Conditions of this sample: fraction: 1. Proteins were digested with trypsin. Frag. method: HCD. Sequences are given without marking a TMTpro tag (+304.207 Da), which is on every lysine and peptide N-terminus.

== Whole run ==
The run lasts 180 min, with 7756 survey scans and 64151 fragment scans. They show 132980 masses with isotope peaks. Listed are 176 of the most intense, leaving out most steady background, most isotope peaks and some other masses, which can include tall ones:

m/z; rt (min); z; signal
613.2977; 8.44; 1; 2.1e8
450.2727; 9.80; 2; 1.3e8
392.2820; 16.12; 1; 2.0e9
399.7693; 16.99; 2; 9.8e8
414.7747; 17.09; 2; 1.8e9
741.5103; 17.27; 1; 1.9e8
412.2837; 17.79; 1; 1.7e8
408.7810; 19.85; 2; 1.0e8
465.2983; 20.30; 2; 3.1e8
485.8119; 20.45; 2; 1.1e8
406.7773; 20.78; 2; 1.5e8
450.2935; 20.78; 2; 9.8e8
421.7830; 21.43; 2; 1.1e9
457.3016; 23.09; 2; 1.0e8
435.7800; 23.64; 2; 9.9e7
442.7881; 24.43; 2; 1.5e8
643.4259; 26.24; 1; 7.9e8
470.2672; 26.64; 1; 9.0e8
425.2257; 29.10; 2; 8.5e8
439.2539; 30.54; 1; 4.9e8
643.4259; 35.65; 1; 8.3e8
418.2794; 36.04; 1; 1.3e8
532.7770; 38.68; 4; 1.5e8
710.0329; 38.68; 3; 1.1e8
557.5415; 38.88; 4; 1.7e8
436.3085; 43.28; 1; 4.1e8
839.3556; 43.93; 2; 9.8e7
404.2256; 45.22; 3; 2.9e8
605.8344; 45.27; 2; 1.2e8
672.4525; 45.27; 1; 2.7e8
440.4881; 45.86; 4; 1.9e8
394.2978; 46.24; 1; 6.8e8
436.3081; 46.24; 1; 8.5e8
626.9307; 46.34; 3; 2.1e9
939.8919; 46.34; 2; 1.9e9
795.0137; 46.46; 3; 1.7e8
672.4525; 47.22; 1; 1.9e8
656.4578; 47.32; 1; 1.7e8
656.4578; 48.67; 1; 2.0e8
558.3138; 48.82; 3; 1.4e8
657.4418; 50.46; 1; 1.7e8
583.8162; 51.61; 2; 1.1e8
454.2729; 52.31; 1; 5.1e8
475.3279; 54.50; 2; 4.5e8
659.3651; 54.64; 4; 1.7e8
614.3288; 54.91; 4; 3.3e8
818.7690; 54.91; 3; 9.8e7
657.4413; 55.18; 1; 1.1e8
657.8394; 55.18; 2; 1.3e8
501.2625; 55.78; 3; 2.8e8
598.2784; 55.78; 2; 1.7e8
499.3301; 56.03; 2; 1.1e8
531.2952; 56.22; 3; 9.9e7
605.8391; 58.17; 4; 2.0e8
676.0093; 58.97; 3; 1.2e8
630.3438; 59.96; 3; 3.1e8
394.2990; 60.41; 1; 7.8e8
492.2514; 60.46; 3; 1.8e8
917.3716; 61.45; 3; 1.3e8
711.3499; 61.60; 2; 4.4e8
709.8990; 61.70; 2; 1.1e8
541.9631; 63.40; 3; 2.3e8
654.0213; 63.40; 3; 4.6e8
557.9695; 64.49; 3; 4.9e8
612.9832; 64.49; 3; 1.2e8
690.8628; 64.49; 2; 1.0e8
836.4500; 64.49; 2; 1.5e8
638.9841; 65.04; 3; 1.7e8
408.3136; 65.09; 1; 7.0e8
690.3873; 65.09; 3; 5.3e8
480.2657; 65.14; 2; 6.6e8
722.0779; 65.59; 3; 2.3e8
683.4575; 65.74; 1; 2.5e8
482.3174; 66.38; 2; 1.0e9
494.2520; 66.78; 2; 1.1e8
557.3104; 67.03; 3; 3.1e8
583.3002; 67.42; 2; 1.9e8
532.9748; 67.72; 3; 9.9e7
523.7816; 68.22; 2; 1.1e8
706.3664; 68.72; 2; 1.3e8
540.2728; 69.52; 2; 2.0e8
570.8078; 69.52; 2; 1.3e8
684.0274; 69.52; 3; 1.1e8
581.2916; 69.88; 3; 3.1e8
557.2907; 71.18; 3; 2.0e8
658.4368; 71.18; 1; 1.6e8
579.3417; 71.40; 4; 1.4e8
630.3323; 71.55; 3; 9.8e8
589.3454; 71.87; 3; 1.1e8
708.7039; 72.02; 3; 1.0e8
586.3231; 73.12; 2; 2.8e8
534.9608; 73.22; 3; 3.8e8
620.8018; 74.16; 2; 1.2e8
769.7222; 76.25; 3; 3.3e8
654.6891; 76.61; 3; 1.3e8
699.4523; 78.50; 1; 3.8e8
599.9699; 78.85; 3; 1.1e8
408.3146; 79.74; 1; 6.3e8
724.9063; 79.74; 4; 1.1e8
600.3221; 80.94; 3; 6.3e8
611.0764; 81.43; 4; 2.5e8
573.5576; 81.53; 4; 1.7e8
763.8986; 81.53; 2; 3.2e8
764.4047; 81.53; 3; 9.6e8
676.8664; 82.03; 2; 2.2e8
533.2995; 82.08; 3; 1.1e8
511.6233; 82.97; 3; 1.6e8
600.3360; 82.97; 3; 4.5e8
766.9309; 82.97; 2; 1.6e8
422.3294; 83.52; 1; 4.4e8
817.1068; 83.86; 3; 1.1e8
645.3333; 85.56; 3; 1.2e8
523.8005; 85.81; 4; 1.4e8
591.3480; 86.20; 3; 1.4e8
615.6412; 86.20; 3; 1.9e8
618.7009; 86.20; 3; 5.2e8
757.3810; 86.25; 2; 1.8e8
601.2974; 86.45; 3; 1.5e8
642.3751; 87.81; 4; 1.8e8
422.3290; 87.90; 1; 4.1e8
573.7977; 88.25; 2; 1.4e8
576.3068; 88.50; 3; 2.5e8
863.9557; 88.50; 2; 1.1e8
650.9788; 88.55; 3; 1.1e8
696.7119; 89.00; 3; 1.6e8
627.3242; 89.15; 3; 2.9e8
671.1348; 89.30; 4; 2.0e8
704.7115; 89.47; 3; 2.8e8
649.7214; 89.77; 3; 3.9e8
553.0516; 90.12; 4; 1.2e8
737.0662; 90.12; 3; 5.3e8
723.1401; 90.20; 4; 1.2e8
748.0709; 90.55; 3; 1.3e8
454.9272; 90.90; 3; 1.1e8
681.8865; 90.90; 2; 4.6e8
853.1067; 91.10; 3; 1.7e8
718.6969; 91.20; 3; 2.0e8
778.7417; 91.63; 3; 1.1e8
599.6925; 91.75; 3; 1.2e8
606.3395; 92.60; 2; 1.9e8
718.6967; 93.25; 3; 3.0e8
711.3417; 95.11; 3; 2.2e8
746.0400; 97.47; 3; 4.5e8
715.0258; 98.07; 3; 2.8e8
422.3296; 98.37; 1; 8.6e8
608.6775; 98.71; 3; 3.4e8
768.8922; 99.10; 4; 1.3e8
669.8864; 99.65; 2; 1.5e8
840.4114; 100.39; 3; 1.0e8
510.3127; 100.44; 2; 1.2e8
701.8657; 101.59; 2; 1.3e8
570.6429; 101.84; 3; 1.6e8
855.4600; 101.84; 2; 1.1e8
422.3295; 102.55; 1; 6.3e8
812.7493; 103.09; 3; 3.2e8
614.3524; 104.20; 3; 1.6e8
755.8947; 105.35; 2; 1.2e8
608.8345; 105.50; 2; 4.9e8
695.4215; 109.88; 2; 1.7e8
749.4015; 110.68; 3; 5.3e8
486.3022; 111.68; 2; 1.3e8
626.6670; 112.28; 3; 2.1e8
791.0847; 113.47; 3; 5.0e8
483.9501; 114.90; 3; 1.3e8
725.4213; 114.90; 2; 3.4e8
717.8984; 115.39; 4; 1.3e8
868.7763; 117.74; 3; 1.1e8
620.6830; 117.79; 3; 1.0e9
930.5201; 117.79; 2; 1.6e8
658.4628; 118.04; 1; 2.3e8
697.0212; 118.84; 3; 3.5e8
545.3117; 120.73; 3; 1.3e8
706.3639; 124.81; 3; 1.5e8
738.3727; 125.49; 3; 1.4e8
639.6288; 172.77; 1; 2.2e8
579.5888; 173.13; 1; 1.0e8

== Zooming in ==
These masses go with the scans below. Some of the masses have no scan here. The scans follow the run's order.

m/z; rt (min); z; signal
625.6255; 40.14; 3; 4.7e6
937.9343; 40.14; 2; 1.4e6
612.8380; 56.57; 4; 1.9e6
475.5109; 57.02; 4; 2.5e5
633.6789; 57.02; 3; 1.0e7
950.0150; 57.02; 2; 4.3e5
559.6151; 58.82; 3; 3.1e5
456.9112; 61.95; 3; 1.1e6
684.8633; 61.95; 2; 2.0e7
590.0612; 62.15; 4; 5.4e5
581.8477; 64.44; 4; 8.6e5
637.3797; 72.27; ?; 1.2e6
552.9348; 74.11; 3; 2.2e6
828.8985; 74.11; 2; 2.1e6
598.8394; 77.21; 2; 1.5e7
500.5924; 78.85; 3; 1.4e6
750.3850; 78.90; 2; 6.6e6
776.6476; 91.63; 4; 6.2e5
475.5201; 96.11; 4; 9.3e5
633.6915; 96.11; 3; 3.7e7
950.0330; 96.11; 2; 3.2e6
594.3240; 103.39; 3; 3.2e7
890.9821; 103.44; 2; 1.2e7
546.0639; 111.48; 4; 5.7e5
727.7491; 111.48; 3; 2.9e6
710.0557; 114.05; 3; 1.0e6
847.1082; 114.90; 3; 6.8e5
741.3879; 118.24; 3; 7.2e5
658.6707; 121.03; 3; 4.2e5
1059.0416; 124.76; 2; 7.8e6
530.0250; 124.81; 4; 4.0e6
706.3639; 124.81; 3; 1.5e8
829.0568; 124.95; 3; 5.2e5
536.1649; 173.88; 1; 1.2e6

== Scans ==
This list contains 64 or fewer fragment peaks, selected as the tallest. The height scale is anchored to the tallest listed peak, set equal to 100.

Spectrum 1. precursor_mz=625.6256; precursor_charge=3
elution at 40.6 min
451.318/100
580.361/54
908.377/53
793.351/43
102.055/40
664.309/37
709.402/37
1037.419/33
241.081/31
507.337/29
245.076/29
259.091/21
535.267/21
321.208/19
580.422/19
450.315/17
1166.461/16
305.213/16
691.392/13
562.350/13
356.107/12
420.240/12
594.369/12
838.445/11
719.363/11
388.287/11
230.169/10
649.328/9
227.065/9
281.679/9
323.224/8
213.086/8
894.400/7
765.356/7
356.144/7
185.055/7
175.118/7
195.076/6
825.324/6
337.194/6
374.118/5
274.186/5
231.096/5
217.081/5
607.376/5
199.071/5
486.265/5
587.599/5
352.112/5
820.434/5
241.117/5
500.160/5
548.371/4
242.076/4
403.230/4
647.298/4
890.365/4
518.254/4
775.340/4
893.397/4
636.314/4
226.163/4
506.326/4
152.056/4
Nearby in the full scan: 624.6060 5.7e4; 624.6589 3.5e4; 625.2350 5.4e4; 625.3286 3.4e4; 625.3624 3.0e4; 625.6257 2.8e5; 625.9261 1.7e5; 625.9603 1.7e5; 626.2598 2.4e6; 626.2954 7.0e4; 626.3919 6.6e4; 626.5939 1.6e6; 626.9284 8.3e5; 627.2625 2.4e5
Candidates, best first:
  DDEEDEEEEK: near certain
Assigned peaks: y1 at 451.32, y1²⁺ at 226.16, y2 at 580.36, y3 at 709.40, y4 at 838.45, b1 at 420.24, b2 at 535.27, b3 at 664.31, b4 at 793.35, b5 at 908.38, b6 at 1037.42, b7 at 1166.46, y2-H2O at 562.35, y2-H2O²⁺ at 281.68, y3-H2O at 691.39, y4-H2O at 820.43, b4-H2O at 775.34, b5-H2O at 890.37, a3 at 636.31, a4 at 765.36, internal DE-CO at 217.08, internal DE-H2O at 227.07, internal EE-CO at 231.10, internal EE-H2O at 241.08, internal DE at 245.08, internal EE at 259.09, internal DEE-H2O at 356.11, internal DEE at 374.12, E immonium at 102.06, intact tag at 305.21

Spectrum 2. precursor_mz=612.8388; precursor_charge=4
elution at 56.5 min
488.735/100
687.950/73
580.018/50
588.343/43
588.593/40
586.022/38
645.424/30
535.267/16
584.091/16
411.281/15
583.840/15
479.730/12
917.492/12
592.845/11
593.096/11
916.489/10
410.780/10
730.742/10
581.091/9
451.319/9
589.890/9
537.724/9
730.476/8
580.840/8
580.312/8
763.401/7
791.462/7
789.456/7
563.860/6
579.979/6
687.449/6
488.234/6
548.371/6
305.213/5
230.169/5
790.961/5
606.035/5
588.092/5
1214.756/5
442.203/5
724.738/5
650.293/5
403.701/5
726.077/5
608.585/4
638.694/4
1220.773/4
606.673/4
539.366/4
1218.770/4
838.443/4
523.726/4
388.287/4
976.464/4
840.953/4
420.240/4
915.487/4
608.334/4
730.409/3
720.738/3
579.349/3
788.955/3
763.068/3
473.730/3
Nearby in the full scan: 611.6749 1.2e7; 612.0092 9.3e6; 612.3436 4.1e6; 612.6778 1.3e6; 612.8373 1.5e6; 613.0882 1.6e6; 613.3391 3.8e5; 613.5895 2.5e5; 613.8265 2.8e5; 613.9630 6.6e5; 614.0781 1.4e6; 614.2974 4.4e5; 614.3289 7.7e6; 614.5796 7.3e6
Candidates, best first:
  DDDRST[Phospho]PVTKPPK: likely
  DDDRS[Phospho]TPVTKPPK: long shot
The site of the modification is ambiguous.
Assigned peaks for the leading candidate: y1 at 451.32, y2 at 548.37, y3 at 645.42, y4²⁺ at 539.37, y5²⁺ at 589.89, y7²⁺ at 687.95, y11³⁺ at 638.69, b1 at 420.24, b2 at 535.27, b3 at 650.29, b4²⁺ at 403.70, b6²⁺ at 537.72, b6-H3PO4 at 976.46, b6-H3PO4²⁺ at 488.74, prec-H3PO4⁴⁺ at 588.34, prec-H2O⁴⁺ at 608.33, prec-NH3⁴⁺ at 608.59, internal PVTK at 730.48, intact tag at 305.21, prec-H3PO4⁴⁺ iso1 at 588.59

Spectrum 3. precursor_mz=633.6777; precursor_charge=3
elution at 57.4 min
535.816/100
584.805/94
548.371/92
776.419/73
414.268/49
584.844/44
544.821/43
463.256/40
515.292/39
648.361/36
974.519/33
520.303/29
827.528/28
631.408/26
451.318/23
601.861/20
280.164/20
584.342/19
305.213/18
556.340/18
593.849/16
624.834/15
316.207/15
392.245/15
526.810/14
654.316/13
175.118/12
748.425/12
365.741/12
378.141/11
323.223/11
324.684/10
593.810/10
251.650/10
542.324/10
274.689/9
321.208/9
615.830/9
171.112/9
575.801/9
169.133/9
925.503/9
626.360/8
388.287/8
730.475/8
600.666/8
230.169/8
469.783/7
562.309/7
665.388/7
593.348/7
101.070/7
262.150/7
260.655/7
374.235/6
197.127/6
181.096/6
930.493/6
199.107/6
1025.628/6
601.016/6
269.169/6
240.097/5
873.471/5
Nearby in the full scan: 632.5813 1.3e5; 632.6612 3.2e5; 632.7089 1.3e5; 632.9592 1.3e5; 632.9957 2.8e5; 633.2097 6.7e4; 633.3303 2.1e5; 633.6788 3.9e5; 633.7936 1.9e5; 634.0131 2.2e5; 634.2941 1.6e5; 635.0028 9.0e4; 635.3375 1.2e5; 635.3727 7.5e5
Candidates, best first:
  SQQQPTPVT[Phospho]PK: near certain
Assigned peaks: y1 at 451.32, y2 at 548.37, y2²⁺ at 274.69, y5 at 925.50, y5²⁺ at 463.26, y7²⁺ at 562.31, b1 at 392.25, b2 at 520.30, b3 at 648.36, b4 at 776.42, b5 at 873.47, b6 at 974.52, y3-H3PO4 at 631.41, y3-H3PO4²⁺ at 316.21, y4-H3PO4 at 730.48, y4-H3PO4²⁺ at 365.74, y5-H3PO4 at 827.53, y5-H3PO4²⁺ at 414.27, y7-H3PO4 at 1025.63, a4 at 748.43, prec-H3PO4³⁺ at 601.02, internal PV-CO at 169.13, internal PT-CO at 171.11, internal PT-H2O at 181.10, internal PV at 197.13, internal PT at 199.11, internal PVT[Phospho] at 378.14, Q immonium at 101.07, intact tag at 305.21

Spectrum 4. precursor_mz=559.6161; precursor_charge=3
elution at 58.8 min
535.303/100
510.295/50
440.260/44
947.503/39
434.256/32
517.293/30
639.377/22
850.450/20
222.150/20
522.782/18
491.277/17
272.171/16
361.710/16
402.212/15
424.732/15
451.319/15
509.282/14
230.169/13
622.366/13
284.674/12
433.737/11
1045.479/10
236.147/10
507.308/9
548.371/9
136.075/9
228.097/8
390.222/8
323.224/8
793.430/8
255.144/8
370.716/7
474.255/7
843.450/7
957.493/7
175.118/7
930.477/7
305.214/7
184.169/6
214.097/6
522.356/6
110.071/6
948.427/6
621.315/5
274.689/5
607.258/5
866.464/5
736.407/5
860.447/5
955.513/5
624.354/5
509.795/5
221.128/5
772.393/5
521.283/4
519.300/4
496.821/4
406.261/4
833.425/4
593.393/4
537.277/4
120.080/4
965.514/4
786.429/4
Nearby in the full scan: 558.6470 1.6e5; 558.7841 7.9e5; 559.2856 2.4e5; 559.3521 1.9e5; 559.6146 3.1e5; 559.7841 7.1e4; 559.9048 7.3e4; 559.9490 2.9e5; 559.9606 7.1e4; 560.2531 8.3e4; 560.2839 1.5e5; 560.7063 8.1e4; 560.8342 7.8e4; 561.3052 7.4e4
Candidates, best first:
  ETPPGGNLS[Phospho]PAPR: near certain
Assigned peaks: y1 at 175.12, y2 at 272.17, y4 at 440.26, y5 at 607.26, y9 at 948.43, y10 at 1045.48, b1 at 434.26, b2 at 535.30, b5 at 786.43, b6 at 843.45, b7 at 957.49, y2-NH3 at 255.14, y5-H3PO4 at 509.28, y6-H3PO4 at 622.37, y7-H3PO4 at 736.41, y8-H3PO4 at 793.43, y9-H3PO4 at 850.45, y10-H3PO4 at 947.50, y10-H3PO4²⁺ at 474.26, y11-H3PO4²⁺ at 522.78, b2-H2O at 517.29, a1 at 406.26, a2 at 507.31, intact tag at 305.21

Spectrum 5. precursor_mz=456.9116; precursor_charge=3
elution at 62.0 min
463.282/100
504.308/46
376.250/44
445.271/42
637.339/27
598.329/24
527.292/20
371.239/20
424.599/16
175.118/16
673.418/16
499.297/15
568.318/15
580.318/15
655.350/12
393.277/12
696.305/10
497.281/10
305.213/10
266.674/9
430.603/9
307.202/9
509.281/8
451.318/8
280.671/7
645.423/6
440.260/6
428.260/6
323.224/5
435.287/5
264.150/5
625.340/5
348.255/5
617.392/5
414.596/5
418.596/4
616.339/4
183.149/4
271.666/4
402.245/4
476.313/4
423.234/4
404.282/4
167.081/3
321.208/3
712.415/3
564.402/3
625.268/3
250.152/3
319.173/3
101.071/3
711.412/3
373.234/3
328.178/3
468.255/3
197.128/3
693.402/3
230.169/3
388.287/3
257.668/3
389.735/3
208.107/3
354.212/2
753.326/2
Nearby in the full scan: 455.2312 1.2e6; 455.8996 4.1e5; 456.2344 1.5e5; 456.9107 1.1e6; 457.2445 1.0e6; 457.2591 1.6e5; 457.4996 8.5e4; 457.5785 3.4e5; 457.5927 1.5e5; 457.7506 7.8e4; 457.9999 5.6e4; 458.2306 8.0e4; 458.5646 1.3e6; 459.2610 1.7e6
Candidates, best first:
  ASPLASS[Phospho]PVR: very likely
Assigned peaks: y1 at 175.12, y3 at 371.24, y5 at 625.27, y6 at 696.31, b1 at 376.25, b2 at 463.28, b4 at 673.42, y3-NH3 at 354.21, y4-H3PO4 at 440.26, y5-H3PO4 at 527.29, y5-H3PO4²⁺ at 264.15, y6-H3PO4 at 598.33, y7-H3PO4 at 711.41, b2-H2O at 445.27, a1 at 348.26, a2 at 435.29, a4 at 645.42, internal PV at 197.13, intact tag at 305.21

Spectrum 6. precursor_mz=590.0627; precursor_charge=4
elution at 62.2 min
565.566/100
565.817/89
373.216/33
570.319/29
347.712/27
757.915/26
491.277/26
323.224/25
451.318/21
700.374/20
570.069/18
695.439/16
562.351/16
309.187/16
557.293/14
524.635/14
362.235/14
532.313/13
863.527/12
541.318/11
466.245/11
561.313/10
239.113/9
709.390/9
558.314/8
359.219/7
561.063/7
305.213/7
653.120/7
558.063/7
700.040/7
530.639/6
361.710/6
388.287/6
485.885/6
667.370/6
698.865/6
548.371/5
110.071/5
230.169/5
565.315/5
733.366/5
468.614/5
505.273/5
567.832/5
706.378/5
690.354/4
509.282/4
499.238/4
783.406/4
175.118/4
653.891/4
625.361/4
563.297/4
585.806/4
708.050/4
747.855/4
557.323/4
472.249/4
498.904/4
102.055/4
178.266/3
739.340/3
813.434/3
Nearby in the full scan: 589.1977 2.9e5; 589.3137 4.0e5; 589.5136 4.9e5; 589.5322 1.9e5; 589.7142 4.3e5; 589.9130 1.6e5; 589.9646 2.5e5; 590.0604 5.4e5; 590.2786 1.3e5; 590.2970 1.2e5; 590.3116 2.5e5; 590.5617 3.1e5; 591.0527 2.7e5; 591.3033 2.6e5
Candidates, best first:
  RSS[Phospho]QPPADRDPAPFK: toss-up
  RS[Phospho]SQPPADRDPAPFK: long shot
The site of the modification is ambiguous.
Assigned peaks for the leading candidate: y1 at 451.32, y3 at 695.44, y5 at 863.53, y7²⁺ at 567.83, y10²⁺ at 709.39, y11²⁺ at 757.92, b10²⁺ at 747.86, b10³⁺ at 498.90, y12-NH3²⁺ at 813.43, b3-H3PO4²⁺ at 309.19, b4-H3PO4²⁺ at 373.22, b8-H3PO4²⁺ at 563.30, b10-H3PO4²⁺ at 698.87, b10-NH3²⁺ at 739.34, prec-H3PO4⁴⁺ at 565.57, prec-NH3⁴⁺ at 585.81, intact tag at 305.21, b10³⁺ iso1 at 499.24, prec-H3PO4⁴⁺ iso1 at 565.82

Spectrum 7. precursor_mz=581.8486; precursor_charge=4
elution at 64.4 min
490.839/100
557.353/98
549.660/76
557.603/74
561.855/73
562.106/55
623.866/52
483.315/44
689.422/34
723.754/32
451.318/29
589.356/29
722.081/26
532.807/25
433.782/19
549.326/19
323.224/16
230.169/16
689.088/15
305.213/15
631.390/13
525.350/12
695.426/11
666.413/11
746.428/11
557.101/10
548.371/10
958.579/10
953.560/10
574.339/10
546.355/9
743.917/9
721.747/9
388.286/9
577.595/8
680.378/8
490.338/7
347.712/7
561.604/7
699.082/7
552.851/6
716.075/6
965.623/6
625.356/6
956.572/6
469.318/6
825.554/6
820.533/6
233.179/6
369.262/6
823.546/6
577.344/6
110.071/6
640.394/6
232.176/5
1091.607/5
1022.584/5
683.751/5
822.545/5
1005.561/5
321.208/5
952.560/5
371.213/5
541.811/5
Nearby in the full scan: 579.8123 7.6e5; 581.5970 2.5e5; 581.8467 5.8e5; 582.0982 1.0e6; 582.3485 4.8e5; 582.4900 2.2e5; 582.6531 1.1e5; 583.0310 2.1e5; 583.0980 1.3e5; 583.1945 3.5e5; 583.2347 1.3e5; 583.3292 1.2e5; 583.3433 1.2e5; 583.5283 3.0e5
Candidates, best first:
  KEVPDS[Phospho]PKK: near certain
Assigned peaks: y1 at 451.32, y3²⁺ at 490.84, y4²⁺ at 574.34, y6²⁺ at 680.38, b1²⁺ at 369.26, b2²⁺ at 433.78, b3 at 965.62, b3²⁺ at 483.32, b5²⁺ at 589.36, b8³⁺ at 625.36, y4-H3PO4²⁺ at 525.35, y6-H3PO4²⁺ at 631.39, b6-H3PO4²⁺ at 623.87, prec-H3PO4⁴⁺ at 557.35, prec-H2O⁴⁺ at 577.34, prec-NH3⁴⁺ at 577.60, intact tag at 305.21, prec-H3PO4⁴⁺ iso1 at 557.60

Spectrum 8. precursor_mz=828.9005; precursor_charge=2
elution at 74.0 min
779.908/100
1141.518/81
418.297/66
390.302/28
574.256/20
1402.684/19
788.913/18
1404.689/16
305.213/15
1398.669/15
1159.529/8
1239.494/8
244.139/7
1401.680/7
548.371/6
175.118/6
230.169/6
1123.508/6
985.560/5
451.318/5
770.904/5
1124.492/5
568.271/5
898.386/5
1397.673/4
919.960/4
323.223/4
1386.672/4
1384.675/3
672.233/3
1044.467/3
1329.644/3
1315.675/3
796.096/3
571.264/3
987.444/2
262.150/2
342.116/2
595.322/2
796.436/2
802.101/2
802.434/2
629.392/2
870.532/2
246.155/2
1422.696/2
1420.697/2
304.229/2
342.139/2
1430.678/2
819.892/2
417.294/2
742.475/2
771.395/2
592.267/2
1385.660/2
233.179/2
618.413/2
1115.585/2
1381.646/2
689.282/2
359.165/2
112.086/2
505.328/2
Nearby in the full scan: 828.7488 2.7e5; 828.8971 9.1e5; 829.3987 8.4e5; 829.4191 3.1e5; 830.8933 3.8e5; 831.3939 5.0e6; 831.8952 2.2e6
Candidates, best first:
  IPGGLQDSQDS[Phospho]R: near certain
Assigned peaks: y1 at 175.12, y2 at 342.12, y5 at 672.23, y11 at 1239.49, b1 at 418.30, b4 at 629.39, b5 at 742.48, b6 at 870.53, b7 at 985.56, b10 at 1315.68, y2-H3PO4 at 244.14, y3-H3PO4 at 359.17, y5-H3PO4 at 574.26, y6-H3PO4 at 689.28, y9-H3PO4 at 987.44, y10-H3PO4 at 1044.47, y11-H3PO4 at 1141.52, y11-H3PO4²⁺ at 571.26, a1 at 390.30, prec-H3PO4²⁺ at 779.91, prec-H2O²⁺ at 819.89, internal PGGLQD at 568.27, R-NH3 immonium at 112.09, intact tag at 305.21

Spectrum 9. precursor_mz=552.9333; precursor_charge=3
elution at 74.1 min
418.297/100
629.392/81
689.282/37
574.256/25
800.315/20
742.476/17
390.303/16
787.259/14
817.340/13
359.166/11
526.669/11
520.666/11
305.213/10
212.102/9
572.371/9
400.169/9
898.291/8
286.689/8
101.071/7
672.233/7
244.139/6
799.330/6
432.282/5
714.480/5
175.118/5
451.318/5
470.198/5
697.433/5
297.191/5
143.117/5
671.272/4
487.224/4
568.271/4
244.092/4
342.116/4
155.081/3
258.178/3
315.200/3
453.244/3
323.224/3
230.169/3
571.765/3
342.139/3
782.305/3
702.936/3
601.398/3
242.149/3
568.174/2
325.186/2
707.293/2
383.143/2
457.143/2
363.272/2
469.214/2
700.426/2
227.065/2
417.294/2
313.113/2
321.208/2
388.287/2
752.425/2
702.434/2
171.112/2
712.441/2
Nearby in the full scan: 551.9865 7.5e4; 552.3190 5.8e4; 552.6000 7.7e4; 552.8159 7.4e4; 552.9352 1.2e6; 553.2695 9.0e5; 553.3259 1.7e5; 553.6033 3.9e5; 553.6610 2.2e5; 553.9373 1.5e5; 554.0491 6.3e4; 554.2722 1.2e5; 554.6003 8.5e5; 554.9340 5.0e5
Same neutral mass as scan 8, at another charge and at about the same time. The peaks in common include that scan's b1, b4, b5, y1, y2 and y5.
Candidates, best first:
  IPGGLQDSQDS[Phospho]R: near certain
Assigned peaks: y1 at 175.12, y2 at 342.12, y3 at 457.14, y5 at 672.23, y6 at 787.26, b1 at 418.30, b3 at 572.37, b4 at 629.39, b5 at 742.48, y2-H3PO4 at 244.14, y3-H3PO4 at 359.17, y4-H3PO4 at 487.22, y4-NH3 at 568.17, y5-H3PO4 at 574.26, y6-H3PO4 at 689.28, y7-H3PO4 at 817.34, y7-NH3 at 898.29, a1 at 390.30, a4 at 601.40, a5 at 714.48, internal GL-CO at 143.12, internal PG at 155.08, internal GL at 171.11, internal PGG at 212.10, internal LQ at 242.15, internal QD at 244.09, internal PGGL at 325.19, internal PGGLQ at 453.24, internal PGGLQD at 568.27, Q immonium at 101.07, intact tag at 305.21

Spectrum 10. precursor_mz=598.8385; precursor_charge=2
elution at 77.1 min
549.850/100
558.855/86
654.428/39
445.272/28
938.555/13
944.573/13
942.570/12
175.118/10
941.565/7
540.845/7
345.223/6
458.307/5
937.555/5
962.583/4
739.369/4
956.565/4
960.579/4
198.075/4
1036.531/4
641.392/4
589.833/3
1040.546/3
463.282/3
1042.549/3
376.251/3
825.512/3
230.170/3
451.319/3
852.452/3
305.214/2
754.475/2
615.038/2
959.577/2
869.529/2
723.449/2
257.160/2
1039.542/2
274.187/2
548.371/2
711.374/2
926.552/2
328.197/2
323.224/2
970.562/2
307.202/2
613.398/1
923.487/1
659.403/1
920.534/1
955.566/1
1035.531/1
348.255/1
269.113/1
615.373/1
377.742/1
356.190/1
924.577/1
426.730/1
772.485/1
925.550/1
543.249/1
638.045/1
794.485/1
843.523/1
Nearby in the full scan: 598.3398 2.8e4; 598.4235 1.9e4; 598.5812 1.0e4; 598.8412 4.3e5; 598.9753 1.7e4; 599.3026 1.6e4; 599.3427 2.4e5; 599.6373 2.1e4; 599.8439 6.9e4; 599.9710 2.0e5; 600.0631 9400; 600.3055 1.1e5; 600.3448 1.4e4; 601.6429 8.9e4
Candidates, best first:
  AS[Phospho]PVLAVR: near certain
Assigned peaks: y1 at 175.12, y2 at 274.19, y3 at 345.22, y4 at 458.31, y6 at 654.43, b1 at 376.25, b2 at 543.25, b4 at 739.37, b5 at 852.45, b6 at 923.49, y2-NH3 at 257.16, y3-NH3 at 328.20, y7-H3PO4 at 723.45, b2-H3PO4 at 445.27, b4-H3PO4 at 641.39, b5-H3PO4 at 754.48, b6-H3PO4 at 825.51, b7-H3PO4 at 924.58, a1 at 348.26, a4 at 711.37, prec-H3PO4²⁺ at 549.85, prec-H2O²⁺ at 589.83, intact tag at 305.21

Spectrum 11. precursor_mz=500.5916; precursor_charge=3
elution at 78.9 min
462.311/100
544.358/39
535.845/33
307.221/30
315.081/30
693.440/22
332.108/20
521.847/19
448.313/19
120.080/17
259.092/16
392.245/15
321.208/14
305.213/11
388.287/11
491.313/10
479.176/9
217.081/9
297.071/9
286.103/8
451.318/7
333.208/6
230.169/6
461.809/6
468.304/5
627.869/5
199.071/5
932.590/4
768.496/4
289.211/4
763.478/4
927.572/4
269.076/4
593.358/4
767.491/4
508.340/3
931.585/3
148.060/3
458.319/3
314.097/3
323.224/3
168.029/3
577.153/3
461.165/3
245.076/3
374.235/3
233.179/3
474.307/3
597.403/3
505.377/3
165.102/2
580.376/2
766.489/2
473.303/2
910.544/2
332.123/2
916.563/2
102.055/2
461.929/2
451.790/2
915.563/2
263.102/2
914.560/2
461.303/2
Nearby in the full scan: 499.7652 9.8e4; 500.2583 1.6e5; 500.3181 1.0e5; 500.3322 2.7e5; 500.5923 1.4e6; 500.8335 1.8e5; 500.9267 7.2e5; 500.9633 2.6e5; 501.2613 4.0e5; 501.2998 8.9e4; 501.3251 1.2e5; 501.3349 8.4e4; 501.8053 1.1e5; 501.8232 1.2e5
Candidates, best first:
  SVKFDS[Phospho]E: near certain
Assigned peaks: y1 at 148.06, y4 at 577.15, b1 at 392.25, b2 at 491.31, b3²⁺ at 462.31, b4²⁺ at 535.85, b5²⁺ at 593.36, y2-H3PO4 at 217.08, y3-H3PO4 at 332.11, y4-H3PO4 at 479.18, b2-H2O at 473.30, b6-H3PO4²⁺ at 627.87, E immonium at 102.06, F immonium at 120.08, intact tag at 305.21

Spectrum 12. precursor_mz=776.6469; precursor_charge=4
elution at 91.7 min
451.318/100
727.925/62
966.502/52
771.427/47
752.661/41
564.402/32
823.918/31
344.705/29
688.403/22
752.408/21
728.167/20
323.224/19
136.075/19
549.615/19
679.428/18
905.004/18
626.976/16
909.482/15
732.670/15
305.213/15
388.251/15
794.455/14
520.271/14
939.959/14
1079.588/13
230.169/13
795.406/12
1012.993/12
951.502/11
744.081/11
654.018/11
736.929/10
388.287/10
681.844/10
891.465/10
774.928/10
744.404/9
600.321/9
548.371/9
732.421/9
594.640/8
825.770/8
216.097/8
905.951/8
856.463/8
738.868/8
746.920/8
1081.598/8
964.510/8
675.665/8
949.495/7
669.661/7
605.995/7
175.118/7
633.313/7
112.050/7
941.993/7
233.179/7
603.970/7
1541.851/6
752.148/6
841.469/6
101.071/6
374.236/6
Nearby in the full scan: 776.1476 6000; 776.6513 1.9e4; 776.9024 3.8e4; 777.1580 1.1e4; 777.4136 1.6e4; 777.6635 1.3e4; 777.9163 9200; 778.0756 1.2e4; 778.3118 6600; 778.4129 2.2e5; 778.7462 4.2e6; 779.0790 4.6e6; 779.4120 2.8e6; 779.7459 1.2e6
Candidates, best first:
  RGTS[Phospho]PRPPEGGLGYSQLGDDDLK: very likely
Assigned peaks: y1 at 451.32, y2 at 564.40, y3 at 679.43, y4 at 794.46, y5 at 909.48, y6 at 966.50, y7 at 1079.59, b6²⁺ at 520.27, b9²⁺ at 681.84, b11²⁺ at 738.87, b12²⁺ at 795.41, b13²⁺ at 823.92, b13³⁺ at 549.62, b14³⁺ at 603.97, b16²⁺ at 1012.99, b16³⁺ at 675.67, y5-H2O at 891.47, b4-H3PO4 at 688.40, b4-H3PO4²⁺ at 344.71, b13-H3PO4²⁺ at 774.93, b14-H3PO4²⁺ at 856.46, b15-H2O²⁺ at 939.96, prec-H3PO4⁴⁺ at 752.15, internal SQ at 216.10, Q immonium at 101.07, Y immonium at 136.08, intact tag at 305.21

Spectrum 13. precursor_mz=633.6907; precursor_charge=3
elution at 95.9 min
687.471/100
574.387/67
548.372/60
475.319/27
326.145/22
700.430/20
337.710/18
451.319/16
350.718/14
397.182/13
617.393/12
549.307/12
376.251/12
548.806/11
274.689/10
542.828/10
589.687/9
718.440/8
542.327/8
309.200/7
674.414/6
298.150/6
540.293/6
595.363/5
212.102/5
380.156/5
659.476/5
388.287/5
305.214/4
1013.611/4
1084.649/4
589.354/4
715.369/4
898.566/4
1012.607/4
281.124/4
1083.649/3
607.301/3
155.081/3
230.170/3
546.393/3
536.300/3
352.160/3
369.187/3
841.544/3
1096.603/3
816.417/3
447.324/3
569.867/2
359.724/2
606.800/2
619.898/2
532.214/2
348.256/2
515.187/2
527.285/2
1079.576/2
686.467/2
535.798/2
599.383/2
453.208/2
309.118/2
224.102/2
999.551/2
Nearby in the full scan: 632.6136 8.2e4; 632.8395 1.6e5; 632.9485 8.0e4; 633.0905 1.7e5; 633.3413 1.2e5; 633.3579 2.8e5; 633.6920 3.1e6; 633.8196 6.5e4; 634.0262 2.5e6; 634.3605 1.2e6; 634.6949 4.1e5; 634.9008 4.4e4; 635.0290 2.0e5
Candidates, best first:
  AVVLPGGNATS[Phospho]PK: near certain
Assigned peaks: y1 at 451.32, y2 at 548.37, y2²⁺ at 274.69, y3 at 715.37, y4 at 816.42, y9²⁺ at 606.80, b1 at 376.25, b2 at 475.32, b3 at 574.39, b4 at 687.47, b6 at 841.54, b7 at 898.57, b8 at 1012.61, b9 at 1083.65, y3-H3PO4 at 617.39, y3-H3PO4²⁺ at 309.20, y4-H3PO4 at 718.44, y4-H3PO4²⁺ at 359.72, a1 at 348.26, a2 at 447.32, a3 at 546.39, a4 at 659.48, internal PG at 155.08, internal PGG at 212.10, internal PGGN at 326.15, internal PGGNA at 397.18, intact tag at 305.21, y9²⁺ iso1 at 607.30, b8 iso1 at 1013.61, b9 iso1 at 1084.65

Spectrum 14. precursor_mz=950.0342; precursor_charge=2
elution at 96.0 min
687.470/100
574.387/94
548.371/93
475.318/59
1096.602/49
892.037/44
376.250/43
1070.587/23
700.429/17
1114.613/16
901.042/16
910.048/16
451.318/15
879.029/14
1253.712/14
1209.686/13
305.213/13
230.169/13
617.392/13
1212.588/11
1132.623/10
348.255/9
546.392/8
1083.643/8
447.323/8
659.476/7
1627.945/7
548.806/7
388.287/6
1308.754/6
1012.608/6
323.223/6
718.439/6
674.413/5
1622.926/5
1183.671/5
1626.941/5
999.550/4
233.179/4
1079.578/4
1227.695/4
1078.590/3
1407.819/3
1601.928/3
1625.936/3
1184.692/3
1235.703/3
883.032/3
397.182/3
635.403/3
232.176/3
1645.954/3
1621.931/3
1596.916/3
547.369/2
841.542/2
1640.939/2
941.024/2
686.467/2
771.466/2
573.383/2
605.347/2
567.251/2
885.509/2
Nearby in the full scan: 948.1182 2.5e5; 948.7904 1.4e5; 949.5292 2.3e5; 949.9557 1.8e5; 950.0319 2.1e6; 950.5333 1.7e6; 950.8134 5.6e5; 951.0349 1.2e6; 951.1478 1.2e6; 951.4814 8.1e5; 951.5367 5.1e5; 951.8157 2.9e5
Same neutral mass as scan 13, at another charge and at about the same time. Shared peaks include that scan's b2, b3, b4, b6, b8, b9, y1 and y2.
Candidates, best first:
  AVVLPGGNATS[Phospho]PK: very likely
Assigned peaks: y1 at 451.32, y2 at 548.37, y9 at 1212.59, b1 at 376.25, b2 at 475.32, b3 at 574.39, b4 at 687.47, b6 at 841.54, b8 at 1012.61, b9 at 1083.64, b10 at 1184.69, y3-H3PO4 at 617.39, y4-H3PO4 at 718.44, y9-H3PO4 at 1114.61, y10-H3PO4 at 1227.70, b11-H3PO4 at 1253.71, a1 at 348.26, a2 at 447.32, a3 at 546.39, a4 at 659.48, prec-H3PO4²⁺ at 901.04, prec-H2O²⁺ at 941.02, internal PGGNA at 397.18, intact tag at 305.21

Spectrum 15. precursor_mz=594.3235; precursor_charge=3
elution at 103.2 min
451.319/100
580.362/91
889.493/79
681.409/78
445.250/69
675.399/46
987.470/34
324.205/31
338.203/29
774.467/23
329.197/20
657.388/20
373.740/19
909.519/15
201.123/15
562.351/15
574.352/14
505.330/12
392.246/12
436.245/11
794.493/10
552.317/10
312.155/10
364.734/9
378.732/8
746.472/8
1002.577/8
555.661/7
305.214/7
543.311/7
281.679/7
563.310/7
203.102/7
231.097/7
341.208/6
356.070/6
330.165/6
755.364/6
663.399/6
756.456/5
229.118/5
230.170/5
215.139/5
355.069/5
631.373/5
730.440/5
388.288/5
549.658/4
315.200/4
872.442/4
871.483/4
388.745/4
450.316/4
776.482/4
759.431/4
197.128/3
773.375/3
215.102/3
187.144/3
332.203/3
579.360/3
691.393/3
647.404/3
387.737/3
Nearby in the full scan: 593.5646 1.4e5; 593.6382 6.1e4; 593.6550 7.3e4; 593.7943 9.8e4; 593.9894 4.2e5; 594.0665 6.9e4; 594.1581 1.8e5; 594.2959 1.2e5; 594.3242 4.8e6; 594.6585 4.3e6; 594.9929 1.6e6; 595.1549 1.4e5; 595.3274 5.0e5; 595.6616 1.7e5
Candidates, best first:
  SIS[Phospho]TVDLTEK: very likely
Assigned peaks: y1 at 451.32, y2 at 580.36, y3 at 681.41, y3²⁺ at 341.21, y4 at 794.49, y5 at 909.52, b1 at 392.25, b2 at 505.33, b4 at 773.38, b5 at 872.44, b6 at 987.47, y2-H2O at 562.35, y2-H2O²⁺ at 281.68, y3-H2O at 663.40, y3-H2O²⁺ at 332.20, y4-H2O at 776.48, y4-H2O²⁺ at 388.75, b3-H3PO4 at 574.35, b4-H3PO4 at 675.40, b4-H2O at 755.36, b5-H3PO4 at 774.47, b6-H3PO4 at 889.49, b7-H3PO4 at 1002.58, internal LT-CO at 187.14, internal LT-H2O at 197.13, internal TV at 201.12, internal TE-CO at 203.10, internal VD at 215.10, internal LT at 215.14, internal DL at 229.12, internal TE at 231.10, internal DLT-H2O at 312.16, internal DLT at 330.17, intact tag at 305.21

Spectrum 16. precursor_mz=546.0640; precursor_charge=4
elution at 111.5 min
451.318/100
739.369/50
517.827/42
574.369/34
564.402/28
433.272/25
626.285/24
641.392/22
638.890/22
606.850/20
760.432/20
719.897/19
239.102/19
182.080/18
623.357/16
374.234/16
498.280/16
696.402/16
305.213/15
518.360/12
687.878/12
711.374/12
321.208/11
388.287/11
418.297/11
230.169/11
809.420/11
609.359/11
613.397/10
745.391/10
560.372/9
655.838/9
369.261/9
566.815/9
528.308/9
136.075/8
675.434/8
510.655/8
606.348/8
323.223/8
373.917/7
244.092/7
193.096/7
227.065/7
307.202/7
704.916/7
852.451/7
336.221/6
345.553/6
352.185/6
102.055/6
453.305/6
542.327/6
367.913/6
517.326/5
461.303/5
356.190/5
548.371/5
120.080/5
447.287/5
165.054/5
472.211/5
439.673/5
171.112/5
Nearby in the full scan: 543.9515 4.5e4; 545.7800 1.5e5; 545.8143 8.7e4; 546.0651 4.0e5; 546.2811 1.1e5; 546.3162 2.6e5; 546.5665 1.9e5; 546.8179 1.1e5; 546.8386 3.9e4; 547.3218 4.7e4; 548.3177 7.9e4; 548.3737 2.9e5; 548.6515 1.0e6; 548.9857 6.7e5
Candidates, best first:
  KVS[Phospho]EIEDQLK: near certain
Assigned peaks: y1 at 451.32, y2 at 564.40, b1²⁺ at 369.26, b4²⁺ at 566.82, b5²⁺ at 623.36, b6²⁺ at 687.88, b7²⁺ at 745.39, b8²⁺ at 809.42, y3-NH3 at 675.43, b3-H3PO4²⁺ at 453.31, b4-H3PO4²⁺ at 517.83, b5-H3PO4²⁺ at 574.37, b6-H3PO4²⁺ at 638.89, b7-H3PO4²⁺ at 696.40, b8-H3PO4²⁺ at 760.43, E immonium at 102.06, intact tag at 305.21

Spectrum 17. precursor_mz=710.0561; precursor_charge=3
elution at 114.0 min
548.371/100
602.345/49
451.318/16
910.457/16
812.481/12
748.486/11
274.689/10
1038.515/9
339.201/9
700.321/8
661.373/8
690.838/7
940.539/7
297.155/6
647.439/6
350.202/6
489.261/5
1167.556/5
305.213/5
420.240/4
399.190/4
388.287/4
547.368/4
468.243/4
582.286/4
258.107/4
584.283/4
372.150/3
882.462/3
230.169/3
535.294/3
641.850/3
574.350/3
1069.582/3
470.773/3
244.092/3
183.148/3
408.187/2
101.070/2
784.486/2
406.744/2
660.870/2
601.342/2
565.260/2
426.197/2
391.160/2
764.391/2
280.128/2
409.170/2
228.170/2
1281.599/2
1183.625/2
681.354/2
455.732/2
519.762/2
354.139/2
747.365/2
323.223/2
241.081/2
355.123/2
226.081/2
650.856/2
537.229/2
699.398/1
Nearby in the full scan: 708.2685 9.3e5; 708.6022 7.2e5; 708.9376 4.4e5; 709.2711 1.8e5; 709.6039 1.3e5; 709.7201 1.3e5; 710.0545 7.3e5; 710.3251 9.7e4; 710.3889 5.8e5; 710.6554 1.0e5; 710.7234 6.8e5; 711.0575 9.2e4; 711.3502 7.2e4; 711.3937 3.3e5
Candidates, best first:
  DS[Phospho]LPLQENVTVPK: near certain
Assigned peaks: y1 at 451.32, y2 at 548.37, y2²⁺ at 274.69, y3 at 647.44, y4 at 748.49, b1 at 420.24, b3 at 700.32, b5 at 910.46, b6 at 1038.52, b7 at 1167.56, b8 at 1281.60, y8-NH3²⁺ at 601.34, b2-H3PO4 at 489.26, b3-H3PO4 at 602.35, b4-H3PO4 at 699.40, b5-H3PO4 at 812.48, b6-H3PO4 at 940.54, b7-H3PO4 at 1069.58, b8-H3PO4 at 1183.63, a5 at 882.46, internal EN-H2O at 226.08, internal EN at 244.09, internal QE at 258.11, internal PLQ at 339.20, internal QEN-H2O at 354.14, internal QEN at 372.15, internal PLQE at 468.24, internal PLQEN at 582.29, internal PLQENV at 681.35, Q immonium at 101.07, intact tag at 305.21

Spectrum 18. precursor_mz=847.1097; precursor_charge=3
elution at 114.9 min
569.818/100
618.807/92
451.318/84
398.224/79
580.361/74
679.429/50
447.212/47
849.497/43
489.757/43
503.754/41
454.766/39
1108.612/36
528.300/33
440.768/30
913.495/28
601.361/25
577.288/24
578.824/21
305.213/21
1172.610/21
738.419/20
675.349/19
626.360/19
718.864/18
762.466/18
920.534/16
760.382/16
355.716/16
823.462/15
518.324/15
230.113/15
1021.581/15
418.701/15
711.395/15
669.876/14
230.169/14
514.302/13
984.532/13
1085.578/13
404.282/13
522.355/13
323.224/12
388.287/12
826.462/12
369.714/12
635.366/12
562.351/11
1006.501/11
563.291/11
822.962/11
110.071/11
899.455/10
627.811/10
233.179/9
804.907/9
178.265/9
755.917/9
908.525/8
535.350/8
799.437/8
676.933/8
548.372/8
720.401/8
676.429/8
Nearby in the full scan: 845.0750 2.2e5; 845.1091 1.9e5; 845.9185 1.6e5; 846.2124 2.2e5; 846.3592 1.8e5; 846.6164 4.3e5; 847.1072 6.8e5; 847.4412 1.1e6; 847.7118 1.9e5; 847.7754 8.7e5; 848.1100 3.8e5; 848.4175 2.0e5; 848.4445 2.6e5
Candidates, best first:
  VNT[Phospho]HGIFTISTASM[Oxidation]VEK: near certain
Assigned peaks: y1 at 451.32, y2 at 580.36, y3 at 679.43, y4 at 826.46, y5 at 913.50, y6 at 984.53, y7 at 1085.58, y8 at 1172.61, b1 at 404.28, b2 at 518.32, b4²⁺ at 418.70, b5²⁺ at 447.21, b6 at 1006.50, b6²⁺ at 503.75, b7²⁺ at 577.29, b8²⁺ at 627.81, y2-H2O at 562.35, y4-CH4SO at 762.47, y5-CH4SO at 849.50, y6-CH4SO at 920.53, y7-CH4SO at 1021.58, y8-CH4SO at 1108.61, b3-H3PO4 at 601.36, b4-H3PO4 at 738.42, b4-H3PO4²⁺ at 369.71, b5-H3PO4²⁺ at 398.22, b6-H3PO4 at 908.53, b6-H3PO4²⁺ at 454.77, b7-H3PO4²⁺ at 528.30, b8-H3PO4²⁺ at 578.82, b8-H2O²⁺ at 618.81, b9-H3PO4²⁺ at 635.37, b9-H2O²⁺ at 675.35, b10-H2O²⁺ at 718.86, b12-H2O²⁺ at 804.91, H immonium at 110.07, intact tag at 305.21

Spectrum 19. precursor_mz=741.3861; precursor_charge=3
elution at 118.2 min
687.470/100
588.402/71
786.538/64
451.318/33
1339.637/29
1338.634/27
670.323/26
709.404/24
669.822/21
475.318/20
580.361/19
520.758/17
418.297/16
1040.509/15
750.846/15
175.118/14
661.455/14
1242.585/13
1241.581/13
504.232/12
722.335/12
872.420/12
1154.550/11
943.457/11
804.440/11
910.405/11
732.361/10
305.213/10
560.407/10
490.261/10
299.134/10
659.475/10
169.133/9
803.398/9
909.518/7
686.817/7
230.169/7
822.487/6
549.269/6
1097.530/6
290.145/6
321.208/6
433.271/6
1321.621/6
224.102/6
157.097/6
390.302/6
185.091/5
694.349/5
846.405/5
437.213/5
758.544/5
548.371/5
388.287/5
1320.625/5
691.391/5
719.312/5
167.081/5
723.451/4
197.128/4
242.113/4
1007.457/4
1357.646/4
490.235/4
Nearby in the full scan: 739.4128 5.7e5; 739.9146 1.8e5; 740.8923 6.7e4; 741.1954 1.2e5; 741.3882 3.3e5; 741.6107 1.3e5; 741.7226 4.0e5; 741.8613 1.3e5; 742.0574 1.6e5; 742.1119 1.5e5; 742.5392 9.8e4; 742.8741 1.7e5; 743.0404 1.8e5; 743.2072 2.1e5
Candidates, best first:
  LGLVVPSGGPAS[Phospho]ANQSIDR: near certain
Assigned peaks: y1 at 175.12, y2 at 290.15, y4 at 490.26, y6 at 732.36, y7 at 803.40, b1 at 418.30, b2 at 475.32, b3 at 588.40, b4 at 687.47, b5 at 786.54, y8-H3PO4 at 872.42, y9-H3PO4 at 943.46, y10-H3PO4 at 1040.51, y10-H3PO4²⁺ at 520.76, y11-H3PO4 at 1097.53, y11-H3PO4²⁺ at 549.27, y12-H3PO4 at 1154.55, y13-H3PO4 at 1241.58, y14-H3PO4 at 1338.63, y14-H3PO4²⁺ at 669.82, a1 at 390.30, a3 at 560.41, a4 at 659.48, a5 at 758.54, internal PS-CO at 157.10, internal PS-H2O at 167.08, internal VP-CO at 169.13, internal PS at 185.09, internal VP at 197.13, internal PSG-H2O at 224.10, internal PSG at 242.11, internal PSGG at 299.13, intact tag at 305.21, y14-H3PO4²⁺ iso1 at 670.32, y13-H3PO4 iso1 at 1242.59, y14-H3PO4 iso1 at 1339.64

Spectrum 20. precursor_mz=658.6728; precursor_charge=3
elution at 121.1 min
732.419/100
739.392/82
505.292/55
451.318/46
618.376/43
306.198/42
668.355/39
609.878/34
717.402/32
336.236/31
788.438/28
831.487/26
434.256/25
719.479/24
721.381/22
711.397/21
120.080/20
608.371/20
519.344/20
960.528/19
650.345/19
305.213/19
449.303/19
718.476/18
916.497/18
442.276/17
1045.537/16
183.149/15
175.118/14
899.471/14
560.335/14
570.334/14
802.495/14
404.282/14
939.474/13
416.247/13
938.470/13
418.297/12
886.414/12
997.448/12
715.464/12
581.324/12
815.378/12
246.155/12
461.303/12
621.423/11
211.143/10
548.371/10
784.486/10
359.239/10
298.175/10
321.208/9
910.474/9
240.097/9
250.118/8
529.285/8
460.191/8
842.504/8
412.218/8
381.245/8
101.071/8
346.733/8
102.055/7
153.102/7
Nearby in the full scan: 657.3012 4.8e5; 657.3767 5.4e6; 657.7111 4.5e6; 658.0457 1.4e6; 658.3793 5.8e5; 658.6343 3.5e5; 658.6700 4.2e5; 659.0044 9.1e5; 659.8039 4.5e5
Candidates, best first:
  EAINVEQAFQT[Phospho]IAR: near certain
Assigned peaks: y1 at 175.12, y2 at 246.16, y3 at 359.24, y6 at 815.38, y7 at 886.41, b1 at 434.26, b2 at 505.29, b3 at 618.38, b4 at 732.42, b5 at 831.49, b6 at 960.53, y4-H3PO4 at 442.28, y5-H3PO4 at 570.33, y6-H3PO4 at 717.40, y7-H3PO4 at 788.44, y8-H3PO4 at 916.50, y8-NH3 at 997.45, y9-H3PO4 at 1045.54, Q immonium at 101.07, E immonium at 102.06, F immonium at 120.08, intact tag at 305.21

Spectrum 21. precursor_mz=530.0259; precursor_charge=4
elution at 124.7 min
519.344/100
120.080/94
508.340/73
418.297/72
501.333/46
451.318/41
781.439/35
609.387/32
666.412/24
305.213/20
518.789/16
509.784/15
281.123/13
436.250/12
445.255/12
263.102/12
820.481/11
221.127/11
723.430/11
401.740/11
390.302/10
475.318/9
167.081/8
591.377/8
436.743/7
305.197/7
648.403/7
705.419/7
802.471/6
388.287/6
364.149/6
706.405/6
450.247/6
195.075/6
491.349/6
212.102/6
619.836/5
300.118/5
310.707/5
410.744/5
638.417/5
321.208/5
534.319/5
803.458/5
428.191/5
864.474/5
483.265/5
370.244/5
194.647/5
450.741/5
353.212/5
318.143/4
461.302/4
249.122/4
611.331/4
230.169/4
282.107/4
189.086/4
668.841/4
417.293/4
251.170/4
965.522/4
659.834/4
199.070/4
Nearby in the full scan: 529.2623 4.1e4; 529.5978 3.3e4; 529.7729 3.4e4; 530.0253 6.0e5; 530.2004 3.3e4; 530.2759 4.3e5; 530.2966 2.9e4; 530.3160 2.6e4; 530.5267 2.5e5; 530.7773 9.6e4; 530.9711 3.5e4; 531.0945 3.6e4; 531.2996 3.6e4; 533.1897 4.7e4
Candidates, best first:
  LTFDTTFS[Phospho]PNTGK: very likely
Assigned peaks: y1 at 451.32, y2 at 508.34, y3 at 609.39, y3²⁺ at 305.20, y4 at 723.43, y5 at 820.48, y5²⁺ at 410.74, b1 at 418.30, b2 at 519.34, b3 at 666.41, b4 at 781.44, y3-H2O at 591.38, y4-H2O at 705.42, y4-NH3 at 706.41, y4-H2O²⁺ at 353.21, y5-H2O at 802.47, y5-NH3 at 803.46, y5-H2O²⁺ at 401.74, y6-H3PO4²⁺ at 445.26, y7-H3PO4²⁺ at 518.79, y9-H3PO4²⁺ at 619.84, b2-H2O at 501.33, b3-H2O at 648.40, b5-H2O at 864.47, b6-H2O at 965.52, a1 at 390.30, a2 at 491.35, a3 at 638.42, internal PN at 212.10, internal TF-CO at 221.13, internal TF at 249.12, internal FD at 263.10, internal TFD at 364.15, F immonium at 120.08, intact tag at 305.21

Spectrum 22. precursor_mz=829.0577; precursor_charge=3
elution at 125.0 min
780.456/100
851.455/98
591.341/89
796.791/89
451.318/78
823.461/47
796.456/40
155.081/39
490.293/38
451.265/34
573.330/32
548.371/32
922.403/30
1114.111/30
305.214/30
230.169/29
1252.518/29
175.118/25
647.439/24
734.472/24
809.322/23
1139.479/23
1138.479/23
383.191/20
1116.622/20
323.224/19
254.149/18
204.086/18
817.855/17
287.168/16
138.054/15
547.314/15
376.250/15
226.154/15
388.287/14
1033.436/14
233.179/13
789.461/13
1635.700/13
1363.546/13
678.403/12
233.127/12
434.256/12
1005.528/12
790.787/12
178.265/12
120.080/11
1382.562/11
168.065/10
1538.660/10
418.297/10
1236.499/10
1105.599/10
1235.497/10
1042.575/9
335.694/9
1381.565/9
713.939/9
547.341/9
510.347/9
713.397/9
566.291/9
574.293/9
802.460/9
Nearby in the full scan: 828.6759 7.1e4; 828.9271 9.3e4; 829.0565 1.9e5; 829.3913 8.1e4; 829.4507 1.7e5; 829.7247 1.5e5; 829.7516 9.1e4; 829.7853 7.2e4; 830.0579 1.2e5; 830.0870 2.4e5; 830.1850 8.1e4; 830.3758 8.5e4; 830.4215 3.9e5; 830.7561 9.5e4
Candidates, best first:
  GQTPYPGVENSEIY[Phospho]DYLR: near certain
Assigned peaks: y1 at 175.12, y3 at 451.27, y4 at 566.29, y5 at 809.32, y6 at 922.40, y8 at 1138.48, y9 at 1252.52, y10 at 1381.57, y13²⁺ at 817.86, b2 at 490.29, b3 at 591.34, b5 at 851.46, b7 at 1005.53, y7-H2O at 1033.44, y9-NH3 at 1235.50, y10-H2O at 1363.55, b3-H2O at 573.33, a5 at 823.46, internal PGV at 254.15, internal PGVE at 383.19, intact tag at 305.21, y8 iso1 at 1139.48, y9-NH3 iso1 at 1236.50, y10 iso1 at 1382.56

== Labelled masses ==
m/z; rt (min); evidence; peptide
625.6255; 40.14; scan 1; DDEEDEEEEK
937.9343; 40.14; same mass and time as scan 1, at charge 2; DDEEDEEEEK
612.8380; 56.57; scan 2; DDDRST[Phospho]PVTKPPK (site uncertain)
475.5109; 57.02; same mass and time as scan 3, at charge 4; SQQQPTPVT[Phospho]PK
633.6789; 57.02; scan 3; SQQQPTPVT[Phospho]PK
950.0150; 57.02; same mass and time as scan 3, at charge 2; SQQQPTPVT[Phospho]PK
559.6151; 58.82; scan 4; ETPPGGNLS[Phospho]PAPR
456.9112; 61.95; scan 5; ASPLASS[Phospho]PVR
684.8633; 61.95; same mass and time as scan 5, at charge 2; ASPLASS[Phospho]PVR
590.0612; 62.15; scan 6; RSS[Phospho]QPPADRDPAPFK (site uncertain)
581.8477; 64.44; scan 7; KEVPDS[Phospho]PKK
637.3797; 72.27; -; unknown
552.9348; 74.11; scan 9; IPGGLQDSQDS[Phospho]R
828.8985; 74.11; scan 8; IPGGLQDSQDS[Phospho]R
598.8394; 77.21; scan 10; AS[Phospho]PVLAVR
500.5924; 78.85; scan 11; SVKFDS[Phospho]E
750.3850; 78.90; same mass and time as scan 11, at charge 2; SVKFDS[Phospho]E
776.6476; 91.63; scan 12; RGTS[Phospho]PRPPEGGLGYSQLGDDDLK
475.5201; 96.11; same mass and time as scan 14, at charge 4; AVVLPGGNATS[Phospho]PK
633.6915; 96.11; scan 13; AVVLPGGNATS[Phospho]PK
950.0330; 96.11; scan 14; AVVLPGGNATS[Phospho]PK
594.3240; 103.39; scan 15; SIS[Phospho]TVDLTEK
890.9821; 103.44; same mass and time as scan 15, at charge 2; SIS[Phospho]TVDLTEK
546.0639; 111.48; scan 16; KVS[Phospho]EIEDQLK
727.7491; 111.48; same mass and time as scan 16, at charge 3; KVS[Phospho]EIEDQLK
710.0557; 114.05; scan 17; DS[Phospho]LPLQENVTVPK
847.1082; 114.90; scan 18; VNT[Phospho]HGIFTISTASM[Oxidation]VEK
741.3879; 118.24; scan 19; LGLVVPSGGPAS[Phospho]ANQSIDR
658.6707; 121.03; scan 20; EAINVEQAFQT[Phospho]IAR
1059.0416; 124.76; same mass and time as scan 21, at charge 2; LTFDTTFS[Phospho]PNTGK
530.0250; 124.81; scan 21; LTFDTTFS[Phospho]PNTGK
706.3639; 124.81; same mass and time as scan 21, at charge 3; LTFDTTFS[Phospho]PNTGK
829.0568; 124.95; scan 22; GQTPYPGVENSEIY[Phospho]DYLR
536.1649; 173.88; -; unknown